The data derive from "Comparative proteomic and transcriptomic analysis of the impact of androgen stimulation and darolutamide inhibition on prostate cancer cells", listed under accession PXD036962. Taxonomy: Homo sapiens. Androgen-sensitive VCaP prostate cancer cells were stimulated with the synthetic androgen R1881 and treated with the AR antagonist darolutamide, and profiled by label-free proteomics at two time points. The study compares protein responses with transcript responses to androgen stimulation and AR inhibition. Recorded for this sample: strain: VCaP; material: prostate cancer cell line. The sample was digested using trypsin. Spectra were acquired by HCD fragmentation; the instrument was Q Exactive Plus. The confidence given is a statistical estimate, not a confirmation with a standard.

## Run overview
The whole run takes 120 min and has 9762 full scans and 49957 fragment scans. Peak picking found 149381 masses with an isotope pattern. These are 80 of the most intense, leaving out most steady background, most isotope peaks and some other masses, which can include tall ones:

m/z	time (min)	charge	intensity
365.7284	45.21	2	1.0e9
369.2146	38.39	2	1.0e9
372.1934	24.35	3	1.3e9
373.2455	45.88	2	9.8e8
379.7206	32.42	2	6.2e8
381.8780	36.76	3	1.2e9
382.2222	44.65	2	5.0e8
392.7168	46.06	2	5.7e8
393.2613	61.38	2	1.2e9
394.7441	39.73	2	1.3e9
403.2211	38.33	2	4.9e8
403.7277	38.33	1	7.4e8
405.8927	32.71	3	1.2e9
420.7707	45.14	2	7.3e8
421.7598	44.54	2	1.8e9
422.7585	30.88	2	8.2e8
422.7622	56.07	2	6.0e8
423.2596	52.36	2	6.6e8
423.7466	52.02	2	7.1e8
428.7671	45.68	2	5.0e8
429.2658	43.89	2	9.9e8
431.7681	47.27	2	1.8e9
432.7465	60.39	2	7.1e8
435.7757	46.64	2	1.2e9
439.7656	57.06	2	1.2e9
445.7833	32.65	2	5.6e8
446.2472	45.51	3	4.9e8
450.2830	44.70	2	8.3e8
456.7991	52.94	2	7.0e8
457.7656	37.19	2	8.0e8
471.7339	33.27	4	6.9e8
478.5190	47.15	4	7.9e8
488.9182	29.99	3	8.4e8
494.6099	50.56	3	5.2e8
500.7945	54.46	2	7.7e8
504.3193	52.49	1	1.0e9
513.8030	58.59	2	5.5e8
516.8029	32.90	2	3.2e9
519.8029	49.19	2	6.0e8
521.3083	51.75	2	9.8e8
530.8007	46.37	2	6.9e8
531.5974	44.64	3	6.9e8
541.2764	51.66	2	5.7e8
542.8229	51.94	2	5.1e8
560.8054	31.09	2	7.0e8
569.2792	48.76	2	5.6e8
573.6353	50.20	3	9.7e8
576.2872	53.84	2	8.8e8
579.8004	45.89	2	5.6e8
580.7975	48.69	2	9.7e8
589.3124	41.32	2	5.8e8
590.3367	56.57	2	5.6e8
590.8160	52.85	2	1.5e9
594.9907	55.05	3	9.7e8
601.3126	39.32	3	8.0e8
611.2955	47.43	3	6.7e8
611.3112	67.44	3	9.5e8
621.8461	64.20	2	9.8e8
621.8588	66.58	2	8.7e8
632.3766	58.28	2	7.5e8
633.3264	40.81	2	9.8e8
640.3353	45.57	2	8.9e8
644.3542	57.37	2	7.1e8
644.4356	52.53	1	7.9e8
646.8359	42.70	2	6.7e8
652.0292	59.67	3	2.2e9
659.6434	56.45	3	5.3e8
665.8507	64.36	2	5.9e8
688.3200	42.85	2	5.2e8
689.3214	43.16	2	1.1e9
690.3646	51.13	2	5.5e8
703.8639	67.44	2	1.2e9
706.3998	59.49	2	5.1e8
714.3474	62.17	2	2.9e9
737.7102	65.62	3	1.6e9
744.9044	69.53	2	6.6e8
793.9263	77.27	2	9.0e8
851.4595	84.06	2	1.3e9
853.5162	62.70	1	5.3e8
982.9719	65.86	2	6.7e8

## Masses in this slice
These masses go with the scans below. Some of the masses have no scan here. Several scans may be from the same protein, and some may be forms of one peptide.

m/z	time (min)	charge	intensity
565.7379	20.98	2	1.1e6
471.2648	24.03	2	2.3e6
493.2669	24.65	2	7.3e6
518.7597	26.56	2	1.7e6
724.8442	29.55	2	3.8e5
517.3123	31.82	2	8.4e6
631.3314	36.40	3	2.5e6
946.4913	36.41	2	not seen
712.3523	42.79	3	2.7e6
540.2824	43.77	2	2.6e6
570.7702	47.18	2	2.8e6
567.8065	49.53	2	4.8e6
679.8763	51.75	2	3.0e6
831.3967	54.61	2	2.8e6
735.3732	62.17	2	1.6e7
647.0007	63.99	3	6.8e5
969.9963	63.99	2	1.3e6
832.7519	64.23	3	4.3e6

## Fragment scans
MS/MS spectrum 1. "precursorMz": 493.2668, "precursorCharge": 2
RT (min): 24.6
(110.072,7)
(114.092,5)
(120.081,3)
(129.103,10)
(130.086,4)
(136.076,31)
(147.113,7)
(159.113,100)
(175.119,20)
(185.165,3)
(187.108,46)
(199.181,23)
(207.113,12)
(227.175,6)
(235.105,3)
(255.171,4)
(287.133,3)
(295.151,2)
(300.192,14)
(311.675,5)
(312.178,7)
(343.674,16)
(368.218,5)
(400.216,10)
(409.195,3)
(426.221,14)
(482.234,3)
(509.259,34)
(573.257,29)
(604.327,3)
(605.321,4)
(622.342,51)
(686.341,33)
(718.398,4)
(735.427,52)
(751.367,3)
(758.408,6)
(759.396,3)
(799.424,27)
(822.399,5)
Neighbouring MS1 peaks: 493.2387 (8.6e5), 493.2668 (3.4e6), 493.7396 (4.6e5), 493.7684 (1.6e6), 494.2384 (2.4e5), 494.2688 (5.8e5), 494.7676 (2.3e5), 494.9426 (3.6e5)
Proposed sequence: SVIIM[+15.9949]NHR
Confidence: 0.99
Could also be: none
Peak assignments: 110.072: imm H; 159.113: a2; 175.119: y1; 187.108: b2; 199.181: int II-CO; 227.175: int II; 287.133: y4++; 295.151: y2-NH3; 300.192: b3; 311.675: y5-CH4SO++; 312.178: y2; 343.674: y5++; 368.218: y6-CH4SO++; 400.216: y6++; 409.195: y3-NH3; 426.221: y3; 509.259: y4-CH4SO; 573.257: y4; 622.342: y5-CH4SO; 686.341: y5; 735.427: y6-CH4SO; 799.424: y6

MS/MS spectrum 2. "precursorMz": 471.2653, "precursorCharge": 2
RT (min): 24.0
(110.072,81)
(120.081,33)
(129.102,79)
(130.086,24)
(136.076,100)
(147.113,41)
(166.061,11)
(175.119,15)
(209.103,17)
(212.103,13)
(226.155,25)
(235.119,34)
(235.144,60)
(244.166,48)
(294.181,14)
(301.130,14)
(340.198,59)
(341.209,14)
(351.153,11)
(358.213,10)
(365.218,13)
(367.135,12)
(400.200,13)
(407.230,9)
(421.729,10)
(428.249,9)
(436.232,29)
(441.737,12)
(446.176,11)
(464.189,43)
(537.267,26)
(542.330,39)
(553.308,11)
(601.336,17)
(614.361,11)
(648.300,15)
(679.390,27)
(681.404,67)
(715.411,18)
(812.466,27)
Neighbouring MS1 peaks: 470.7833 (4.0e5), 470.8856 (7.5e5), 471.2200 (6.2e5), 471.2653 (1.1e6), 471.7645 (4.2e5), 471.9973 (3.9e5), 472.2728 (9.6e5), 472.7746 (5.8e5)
Proposed sequence: VYHALNPK
Confidence: 0.99
Could also be: none
Peak assignments: 110.072: imm H; 129.102: y1-H2O; 130.086: y1-NH3; 136.076: imm Y; 147.113: y1; 209.103: int HA; 212.103: int NP; 226.155: y2-H2O; 235.144: a2; 244.166: y2; 301.130: int YH; 340.198: y6++; 358.213: y3; 400.200: b3; 421.729: y7++; 436.232: int HALN; 542.330: y5; 679.390: y6

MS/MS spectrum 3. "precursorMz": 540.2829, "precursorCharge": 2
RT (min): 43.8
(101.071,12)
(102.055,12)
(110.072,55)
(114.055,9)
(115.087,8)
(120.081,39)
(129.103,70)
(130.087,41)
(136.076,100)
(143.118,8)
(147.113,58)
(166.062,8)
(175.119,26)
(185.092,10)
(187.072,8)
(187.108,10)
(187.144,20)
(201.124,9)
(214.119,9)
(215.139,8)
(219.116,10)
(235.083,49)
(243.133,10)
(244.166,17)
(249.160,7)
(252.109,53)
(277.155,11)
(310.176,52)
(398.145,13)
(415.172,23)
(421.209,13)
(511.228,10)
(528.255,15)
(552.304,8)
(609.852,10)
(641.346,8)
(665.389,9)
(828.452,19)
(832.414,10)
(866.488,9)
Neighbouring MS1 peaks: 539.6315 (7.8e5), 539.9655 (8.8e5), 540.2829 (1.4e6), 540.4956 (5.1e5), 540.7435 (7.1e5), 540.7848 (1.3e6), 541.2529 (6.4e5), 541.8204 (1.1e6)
Proposed sequence: NHYLLEYK
Confidence: 0.99
Could also be: none
Peak assignments: 102.055: imm E; 110.072: imm H; 129.103: y1-H2O; 130.087: y1-NH3; 136.076: imm Y; 147.113: y1; 215.139: int LE-CO; 235.083: b2-NH3; 243.133: int LE; 249.160: int YL-CO; 252.109: b2; 277.155: int YL; 310.176: y2; 398.145: b3-NH3; 415.172: b3; 421.209: y3-H2O; 511.228: b4-NH3; 528.255: b4; 552.304: y4; 641.346: b5; 665.389: y5; 828.452: y6

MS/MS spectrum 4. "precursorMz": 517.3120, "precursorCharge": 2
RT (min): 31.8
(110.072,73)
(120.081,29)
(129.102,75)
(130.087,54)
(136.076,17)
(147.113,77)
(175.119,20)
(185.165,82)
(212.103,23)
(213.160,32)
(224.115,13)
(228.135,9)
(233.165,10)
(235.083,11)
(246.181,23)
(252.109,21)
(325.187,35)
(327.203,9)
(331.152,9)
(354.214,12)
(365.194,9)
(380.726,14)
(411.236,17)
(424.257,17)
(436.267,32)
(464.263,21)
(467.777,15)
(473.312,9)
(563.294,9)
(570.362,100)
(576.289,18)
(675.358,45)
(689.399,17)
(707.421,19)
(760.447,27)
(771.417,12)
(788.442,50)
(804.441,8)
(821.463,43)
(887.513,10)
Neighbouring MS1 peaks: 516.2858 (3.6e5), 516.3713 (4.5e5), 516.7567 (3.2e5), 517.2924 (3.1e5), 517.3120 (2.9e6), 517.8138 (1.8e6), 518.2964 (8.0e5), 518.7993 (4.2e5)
Proposed sequence: VLNHPNIVK
Confidence: 0.99
Could also be: none
Peak assignments: 110.072: imm H; 129.102: y1-H2O; 130.087: y1-NH3; 147.113: y1; 185.165: a2; 212.103: int PN; 213.160: b2; 224.115: int NH-CO; 228.135: int LN; 246.181: y2; 252.109: int NH; 325.187: int PNI; 327.203: b3; 354.214: y6++; 365.194: int LNH; 411.236: y7++; 424.257: int PNIV; 436.267: a4; 464.263: b4; 467.777: y8++; 473.312: y4; 570.362: y5; 675.358: b6; 707.421: y6; 760.447: a7; 771.417: b7-NH3; 788.442: b7; 804.441: y7-NH3; 821.463: y7; 887.513: b8

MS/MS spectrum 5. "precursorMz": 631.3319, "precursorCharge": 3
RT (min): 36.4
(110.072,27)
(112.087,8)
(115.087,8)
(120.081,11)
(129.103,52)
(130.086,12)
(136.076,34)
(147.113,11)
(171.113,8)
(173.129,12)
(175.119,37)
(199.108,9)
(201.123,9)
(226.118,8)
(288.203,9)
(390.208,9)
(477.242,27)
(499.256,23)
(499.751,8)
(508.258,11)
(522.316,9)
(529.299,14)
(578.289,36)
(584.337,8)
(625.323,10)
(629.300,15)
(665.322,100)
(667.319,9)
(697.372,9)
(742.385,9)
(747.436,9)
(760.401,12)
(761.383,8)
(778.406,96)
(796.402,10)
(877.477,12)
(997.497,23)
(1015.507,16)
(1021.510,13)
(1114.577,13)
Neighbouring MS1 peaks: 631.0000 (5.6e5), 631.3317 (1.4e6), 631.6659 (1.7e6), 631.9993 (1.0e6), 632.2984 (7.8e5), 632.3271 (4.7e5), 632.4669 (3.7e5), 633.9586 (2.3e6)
Proposed sequence: KTTPTPSTNSVLSTSTNR
Confidence: 0.90
Could also be: none
Peak assignments: 112.087: imm R-NH3; 171.113: int TP-CO; 173.129: int LS-CO; 175.119: y1; 199.108: int TP; 201.123: int LS; 390.208: y3; 477.242: y4; 499.256: b10-H2O++; 508.258: b10++; 529.299: b5; 578.289: y5; 625.323: precursor-H2O+++; 665.322: y6; 760.401: y7-H2O; 761.383: y7-NH3; 778.406: y7; 877.477: y8; 997.497: b10-H2O; 1015.507: b10; 1114.577: b11

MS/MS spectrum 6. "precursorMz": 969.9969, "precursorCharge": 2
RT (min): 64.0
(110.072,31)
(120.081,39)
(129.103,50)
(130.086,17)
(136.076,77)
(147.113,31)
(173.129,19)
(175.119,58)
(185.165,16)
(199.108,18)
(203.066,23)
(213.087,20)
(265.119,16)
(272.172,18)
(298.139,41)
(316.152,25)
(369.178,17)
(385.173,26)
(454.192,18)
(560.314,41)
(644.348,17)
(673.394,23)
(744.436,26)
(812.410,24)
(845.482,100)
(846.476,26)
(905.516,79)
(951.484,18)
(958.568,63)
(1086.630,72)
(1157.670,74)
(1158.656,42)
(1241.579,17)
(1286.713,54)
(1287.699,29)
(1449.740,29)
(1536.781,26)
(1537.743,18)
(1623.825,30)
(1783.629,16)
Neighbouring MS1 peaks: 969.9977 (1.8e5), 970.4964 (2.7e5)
Proposed sequence: DSISSYEAQITALKQER
Confidence: 0.99
Could also be: none
Peak assignments: 136.076: imm Y; 175.119: y1; 203.066: b2; 298.139: b3-H2O; 316.152: b3; 385.173: b4-H2O; 560.314: y4; 673.394: y5; 744.436: y6; 812.410: y14++; 845.482: y7; 958.568: y8; 1086.630: y9; 1157.670: y10; 1286.713: y11; 1536.781: y13; 1623.825: y14

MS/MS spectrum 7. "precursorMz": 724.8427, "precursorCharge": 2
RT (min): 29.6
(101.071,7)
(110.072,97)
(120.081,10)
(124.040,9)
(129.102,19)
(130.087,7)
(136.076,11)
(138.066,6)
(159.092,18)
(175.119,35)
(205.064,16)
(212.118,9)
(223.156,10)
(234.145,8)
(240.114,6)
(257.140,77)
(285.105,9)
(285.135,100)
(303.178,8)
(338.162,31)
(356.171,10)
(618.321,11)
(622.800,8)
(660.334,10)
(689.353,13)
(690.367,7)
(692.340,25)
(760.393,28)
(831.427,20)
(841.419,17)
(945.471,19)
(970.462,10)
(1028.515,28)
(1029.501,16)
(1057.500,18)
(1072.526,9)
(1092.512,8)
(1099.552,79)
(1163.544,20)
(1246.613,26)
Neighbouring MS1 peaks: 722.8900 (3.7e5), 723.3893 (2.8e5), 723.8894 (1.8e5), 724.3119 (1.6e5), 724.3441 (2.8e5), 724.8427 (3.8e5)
Proposed sequence: HFAM[+15.9949]NAAATAAAER at M+1
Confidence: 0.99
Could also be: none
Peak assignments: 110.072: imm H; 120.081: imm F; 175.119: y1; 257.140: a2; 285.135: b2; 338.162: b3-H2O; 356.171: b3; 618.321: y6; 689.353: y7; 692.340: precursor-CH4SO++; 760.393: y8; 831.427: y9; 945.471: y10; 1028.515: y11-CH4SO; 1092.512: y11; 1099.552: y12-CH4SO; 1163.544: y12; 1246.613: y13-CH4SO

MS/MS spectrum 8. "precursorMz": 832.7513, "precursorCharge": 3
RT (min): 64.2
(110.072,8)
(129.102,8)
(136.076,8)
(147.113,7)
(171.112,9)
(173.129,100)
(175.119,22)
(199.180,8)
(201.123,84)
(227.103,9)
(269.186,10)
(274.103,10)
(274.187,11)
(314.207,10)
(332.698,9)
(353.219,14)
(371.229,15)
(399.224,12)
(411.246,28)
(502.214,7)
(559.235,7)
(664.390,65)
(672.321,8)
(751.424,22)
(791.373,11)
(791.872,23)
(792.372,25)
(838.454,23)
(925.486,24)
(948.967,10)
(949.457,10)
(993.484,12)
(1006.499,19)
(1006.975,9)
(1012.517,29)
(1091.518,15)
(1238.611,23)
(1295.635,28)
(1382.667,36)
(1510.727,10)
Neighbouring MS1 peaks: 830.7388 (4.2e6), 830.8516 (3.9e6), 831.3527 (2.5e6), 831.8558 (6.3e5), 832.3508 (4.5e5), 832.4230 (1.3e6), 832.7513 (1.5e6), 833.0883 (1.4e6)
Proposed sequence: not identified

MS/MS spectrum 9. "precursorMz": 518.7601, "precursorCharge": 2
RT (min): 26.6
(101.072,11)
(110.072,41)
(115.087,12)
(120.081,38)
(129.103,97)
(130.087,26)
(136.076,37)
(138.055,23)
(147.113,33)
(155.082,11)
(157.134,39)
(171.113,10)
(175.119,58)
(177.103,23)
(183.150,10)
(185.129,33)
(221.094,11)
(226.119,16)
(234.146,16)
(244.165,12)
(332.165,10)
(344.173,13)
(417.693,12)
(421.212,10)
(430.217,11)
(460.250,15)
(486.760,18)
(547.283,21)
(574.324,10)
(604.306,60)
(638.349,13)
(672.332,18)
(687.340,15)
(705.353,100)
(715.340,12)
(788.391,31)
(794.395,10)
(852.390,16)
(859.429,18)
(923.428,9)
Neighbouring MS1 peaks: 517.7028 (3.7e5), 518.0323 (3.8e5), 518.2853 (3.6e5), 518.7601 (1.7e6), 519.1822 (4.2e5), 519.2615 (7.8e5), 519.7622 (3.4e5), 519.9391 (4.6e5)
Proposed sequence: LAM[+15.9949]TGSGIDR
Confidence: 0.99
Could also be: none
Peak assignments: 157.134: a2; 171.113: int GI; 175.119: y1; 185.129: b2; 332.165: b3; 344.173: y7-H2O++; 417.693: y8-H2O++; 460.250: y4; 486.760: precursor-CH4SO++; 547.283: y5; 604.306: y6; 687.340: y7-H2O; 705.353: y7; 788.391: y8-CH4SO; 852.390: y8; 859.429: y9-CH4SO; 923.428: y9

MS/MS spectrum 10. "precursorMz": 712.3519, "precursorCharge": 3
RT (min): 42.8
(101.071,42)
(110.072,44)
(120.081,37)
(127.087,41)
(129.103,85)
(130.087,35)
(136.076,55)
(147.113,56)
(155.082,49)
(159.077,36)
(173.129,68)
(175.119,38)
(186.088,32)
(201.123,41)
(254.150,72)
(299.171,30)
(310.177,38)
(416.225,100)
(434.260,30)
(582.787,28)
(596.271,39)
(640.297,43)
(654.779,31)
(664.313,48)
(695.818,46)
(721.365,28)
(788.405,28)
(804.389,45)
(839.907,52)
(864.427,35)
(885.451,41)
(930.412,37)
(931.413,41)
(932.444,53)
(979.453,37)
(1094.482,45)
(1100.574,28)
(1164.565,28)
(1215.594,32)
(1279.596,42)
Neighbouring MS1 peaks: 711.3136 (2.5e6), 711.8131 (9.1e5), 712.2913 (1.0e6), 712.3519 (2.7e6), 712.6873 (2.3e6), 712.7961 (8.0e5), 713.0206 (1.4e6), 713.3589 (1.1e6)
Proposed sequence: ASLGQASIQN[+0.9840]GKDSLTM[+15.9949]PGSR
Confidence: 0.99
Could also be: none
Peak assignments: 101.071: imm Q; 127.087: int PG-CO; 155.082: int PG; 159.077: b2; 173.129: int SL-CO; 175.119: y1; 186.088: int GQ; 201.123: int SL; 254.150: b3-H2O; 299.171: int LGQ; 416.225: y4; 582.787: y11++; 640.297: y12++; 664.313: y6; 695.818: y13-NH3++; 804.389: y15++; 839.907: y16++; 864.427: y8; 932.444: y18++; 979.453: y9; 1100.574: y11-CH4SO; 1164.565: y11; 1215.594: y12-CH4SO; 1279.596: y12

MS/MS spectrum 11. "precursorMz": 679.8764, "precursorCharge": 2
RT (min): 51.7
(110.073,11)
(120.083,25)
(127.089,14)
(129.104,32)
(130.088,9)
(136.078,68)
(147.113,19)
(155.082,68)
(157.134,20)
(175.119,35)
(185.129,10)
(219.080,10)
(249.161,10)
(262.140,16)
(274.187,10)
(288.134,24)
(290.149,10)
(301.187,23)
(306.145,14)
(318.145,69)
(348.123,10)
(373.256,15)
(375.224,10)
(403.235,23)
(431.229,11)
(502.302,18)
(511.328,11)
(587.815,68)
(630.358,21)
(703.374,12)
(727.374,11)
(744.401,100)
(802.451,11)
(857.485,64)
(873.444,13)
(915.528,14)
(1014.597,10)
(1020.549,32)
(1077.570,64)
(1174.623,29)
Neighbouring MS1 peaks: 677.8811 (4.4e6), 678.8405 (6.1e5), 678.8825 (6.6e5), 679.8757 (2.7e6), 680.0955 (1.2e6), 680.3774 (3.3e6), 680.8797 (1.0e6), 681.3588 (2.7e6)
Proposed sequence: LAPGYINQEVVR
Confidence: 0.99
Could also be: none
Peak assignments: 136.078: imm Y; 155.082: int PG; 157.134: a2; 175.119: y1; 185.129: b2; 274.187: y2; 318.145: int PGY; 373.256: y3; 431.229: int PGYI; 502.302: y4; 587.815: y10++; 630.358: y5; 727.374: y6-NH3; 744.401: y6; 857.485: y7; 1020.549: y8; 1077.570: y9; 1174.623: y10

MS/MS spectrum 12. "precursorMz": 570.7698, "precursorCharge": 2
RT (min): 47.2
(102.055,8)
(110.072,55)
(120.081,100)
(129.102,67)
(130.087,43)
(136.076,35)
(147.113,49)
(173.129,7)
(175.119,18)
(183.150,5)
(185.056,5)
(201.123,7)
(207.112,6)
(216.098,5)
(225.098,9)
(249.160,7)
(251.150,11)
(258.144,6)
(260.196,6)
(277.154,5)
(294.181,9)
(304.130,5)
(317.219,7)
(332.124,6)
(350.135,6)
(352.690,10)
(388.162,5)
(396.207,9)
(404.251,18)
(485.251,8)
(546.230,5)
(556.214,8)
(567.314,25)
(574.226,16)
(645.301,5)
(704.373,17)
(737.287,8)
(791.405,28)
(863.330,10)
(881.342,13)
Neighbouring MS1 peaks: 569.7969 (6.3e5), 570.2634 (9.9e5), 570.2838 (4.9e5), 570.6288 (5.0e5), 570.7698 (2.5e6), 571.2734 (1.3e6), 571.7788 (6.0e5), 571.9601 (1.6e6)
Proposed sequence: [+27.9949]-SSFSHYSGLK
Confidence: 0.85
Could also be: another sequence or form, probability 0.15
Peak assignments: 110.072: imm H; 120.081: imm F; 129.102: y1-H2O; 130.087: y1-NH3; 136.076: imm Y; 147.113: y1; 185.056: b2-H2O; 225.098: int SH; 258.144: int SGL; 260.196: y2; 317.219: y3; 332.124: b3-H2O; 350.135: b3; 352.690: y6++; 388.162: int SHY; 396.207: y7++; 404.251: y4; 546.230: a5; 556.214: b5-H2O; 567.314: y5; 574.226: b5; 704.373: y6; 737.287: b6; 791.405: y7; 863.330: b8-H2O; 881.342: b8

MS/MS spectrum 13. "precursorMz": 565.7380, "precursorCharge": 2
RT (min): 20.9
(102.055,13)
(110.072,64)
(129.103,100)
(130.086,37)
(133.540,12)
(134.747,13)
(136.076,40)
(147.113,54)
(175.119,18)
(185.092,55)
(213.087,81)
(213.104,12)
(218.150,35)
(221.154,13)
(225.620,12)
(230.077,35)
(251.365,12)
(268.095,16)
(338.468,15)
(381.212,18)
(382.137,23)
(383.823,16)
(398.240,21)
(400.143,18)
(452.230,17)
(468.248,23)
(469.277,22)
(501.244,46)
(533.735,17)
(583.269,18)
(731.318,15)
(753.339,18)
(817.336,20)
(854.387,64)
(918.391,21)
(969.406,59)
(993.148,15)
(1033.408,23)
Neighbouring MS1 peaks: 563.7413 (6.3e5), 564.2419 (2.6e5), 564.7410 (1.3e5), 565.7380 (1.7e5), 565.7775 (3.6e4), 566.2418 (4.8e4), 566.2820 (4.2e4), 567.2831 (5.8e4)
Proposed sequence: PDTSM[+15.9949]DSYAK
Confidence: 0.99
Could also be: none
Peak assignments: 129.103: y1-H2O; 130.086: y1-NH3; 136.076: imm Y; 147.113: y1; 185.092: a2; 213.087: b2; 218.150: y2; 381.212: y3; 468.248: y4; 533.735: precursor-CH4SO++; 583.269: y5; 753.339: y7-CH4SO; 817.336: y7; 854.387: y8-CH4SO; 918.391: y8; 1033.408: y9

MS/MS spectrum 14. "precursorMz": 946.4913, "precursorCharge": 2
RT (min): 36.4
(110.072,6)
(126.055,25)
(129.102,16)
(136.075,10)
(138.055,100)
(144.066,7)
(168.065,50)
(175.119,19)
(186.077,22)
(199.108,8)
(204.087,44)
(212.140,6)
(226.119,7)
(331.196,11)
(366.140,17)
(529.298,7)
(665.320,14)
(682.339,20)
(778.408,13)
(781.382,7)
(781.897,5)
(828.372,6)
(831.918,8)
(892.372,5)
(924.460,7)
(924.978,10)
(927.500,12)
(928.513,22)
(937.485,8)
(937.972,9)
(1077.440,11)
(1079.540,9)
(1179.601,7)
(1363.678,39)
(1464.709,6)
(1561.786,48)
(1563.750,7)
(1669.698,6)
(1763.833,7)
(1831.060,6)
The same neutral mass as scan 5, at another charge and at about the same time. Recurring here: scan 5's b5, y1, y6 and y7.
Proposed sequence: KTTPTPSTNSVLSTSTNR
Confidence: 0.90
Could also be: none
Peak assignments: 175.119: y1; 212.140: b2-H2O; 331.196: b3; 529.298: b5; 665.320: y6; 682.339: y13++; 778.408: y7; 781.382: y15++; 831.918: y16++; 937.485: precursor-H2O++; 937.972: precursor-NH3++; 1179.601: y11; 1363.678: y13; 1464.709: y14; 1561.786: y15

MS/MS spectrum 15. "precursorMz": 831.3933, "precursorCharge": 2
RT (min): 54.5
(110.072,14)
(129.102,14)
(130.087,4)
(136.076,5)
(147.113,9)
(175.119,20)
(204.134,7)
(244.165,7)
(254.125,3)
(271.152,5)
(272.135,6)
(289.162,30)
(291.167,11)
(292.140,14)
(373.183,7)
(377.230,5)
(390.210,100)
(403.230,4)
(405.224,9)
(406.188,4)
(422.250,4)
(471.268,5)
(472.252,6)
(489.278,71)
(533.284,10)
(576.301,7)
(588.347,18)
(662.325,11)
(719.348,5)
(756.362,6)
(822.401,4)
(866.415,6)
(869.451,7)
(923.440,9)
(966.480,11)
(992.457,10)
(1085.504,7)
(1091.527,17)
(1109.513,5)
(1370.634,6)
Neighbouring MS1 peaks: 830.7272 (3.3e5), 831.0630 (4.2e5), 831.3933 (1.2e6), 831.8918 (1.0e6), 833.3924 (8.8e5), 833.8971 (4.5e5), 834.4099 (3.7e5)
Proposed sequence: PGHLQEGFGC[+47.9847]VVTNR
Confidence: 0.90
Could also be: none
Peak assignments: 110.072: imm H; 175.119: y1; 271.152: y2-H2O; 272.135: y2-NH3; 289.162: y2; 292.140: b3; 373.183: y3-NH3; 377.230: a4; 390.210: y3; 405.224: b4; 471.268: y4-H2O; 472.252: y4-NH3; 489.278: y4; 533.284: b5; 588.347: y5; 662.325: b6; 719.348: b7; 866.415: b8; 923.440: b9; 1370.634: y12

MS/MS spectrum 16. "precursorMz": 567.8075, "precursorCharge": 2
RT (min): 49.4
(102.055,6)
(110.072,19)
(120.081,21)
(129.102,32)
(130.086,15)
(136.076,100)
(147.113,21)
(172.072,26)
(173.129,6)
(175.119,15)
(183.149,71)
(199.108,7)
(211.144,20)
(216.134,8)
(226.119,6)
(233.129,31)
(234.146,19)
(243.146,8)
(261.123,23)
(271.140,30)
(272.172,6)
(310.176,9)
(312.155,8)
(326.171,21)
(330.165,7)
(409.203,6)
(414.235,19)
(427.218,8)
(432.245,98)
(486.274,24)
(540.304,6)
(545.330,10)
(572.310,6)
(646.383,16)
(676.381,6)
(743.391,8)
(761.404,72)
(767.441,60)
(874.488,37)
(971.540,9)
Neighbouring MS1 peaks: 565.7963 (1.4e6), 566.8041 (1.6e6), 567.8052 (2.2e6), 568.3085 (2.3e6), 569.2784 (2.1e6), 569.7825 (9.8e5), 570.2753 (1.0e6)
Proposed sequence: YPIDTLPTSK
Confidence: 0.99
Could also be: none
Peak assignments: 129.102: y1-H2O; 130.086: y1-NH3; 136.076: imm Y; 147.113: y1; 183.149: int PI-CO; 199.108: int PT; 211.144: int PI; 216.134: y2-H2O; 233.129: a2; 234.146: y2; 261.123: b2; 312.155: int IDT-H2O; 326.171: int PID; 330.165: int IDT; 414.235: y4-H2O; 427.218: int PIDT; 432.245: y4; 486.274: y9++; 540.304: int PIDTL; 545.330: y5; 646.383: y6; 743.391: y7-H2O; 761.404: y7; 874.488: y8; 971.540: y9

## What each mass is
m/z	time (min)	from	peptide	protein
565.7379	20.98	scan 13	PDTSM[+15.9949]DSYAK	CPT1A
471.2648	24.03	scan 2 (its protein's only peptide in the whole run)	VYHALNPK	TMEM248 (rests on one peptide)
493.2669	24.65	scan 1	SVIIM[+15.9949]NHR	LCLAT1
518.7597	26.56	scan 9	LAM[+15.9949]TGSGIDR	CPT1A
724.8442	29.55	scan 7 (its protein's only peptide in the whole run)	HFAM[+15.9949]NAAATAAAER at M+1	AMOTL1 (rests on one peptide)
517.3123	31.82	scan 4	VLNHPNIVK	MARK2
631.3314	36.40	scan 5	KTTPTPSTNSVLSTSTNR	MARK2
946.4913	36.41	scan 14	KTTPTPSTNSVLSTSTNR	MARK2
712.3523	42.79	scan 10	ASLGQASIQN[+0.9840]GKDSLTM[+15.9949]PGSR	MARK2
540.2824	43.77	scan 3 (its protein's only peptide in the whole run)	NHYLLEYK	SH3BP4 (rests on one peptide)
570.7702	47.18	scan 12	[+27.9949]-SSFSHYSGLK	SERBP1
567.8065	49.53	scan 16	YPIDTLPTSK	LCLAT1
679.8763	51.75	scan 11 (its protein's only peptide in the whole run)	LAPGYINQEVVR	FBXL18 (rests on one peptide)
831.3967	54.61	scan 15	PGHLQEGFGC[+47.9847]VVTNR	SERBP1
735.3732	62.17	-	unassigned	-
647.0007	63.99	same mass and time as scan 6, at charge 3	DSISSYEAQITALKQER	RABEP2
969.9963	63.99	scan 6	DSISSYEAQITALKQER	RABEP2
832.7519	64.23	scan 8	unassigned	-

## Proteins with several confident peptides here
- Scans 1 and 16: 2 peptides of Lysocardiolipin acyltransferase 1 (LCLAT1, Q6UWP7). These scans cover residues 117-124 and 288-297 of its 414 residues.
- Scans 4, 5, 10 and 14: 3 peptides of Serine/threonine-protein kinase MARK2 (MARK2, Q7KZI7). These scans cover residues 106-114, 465-482 and 492-512 of its 788 residues.
- Scans 9 and 13: 2 peptides of Carnitine O-palmitoyltransferase 1, liver isoform (CPT1A, P50416). These scans cover residues 432-441 and 646-655 of its 773 residues.
- Scans 12 and 15: 2 peptides of SERPINE1 mRNA-binding protein 1 (SERBP1, Q8NC51). These scans cover residues 2-16 and 202-211 of its 408 residues.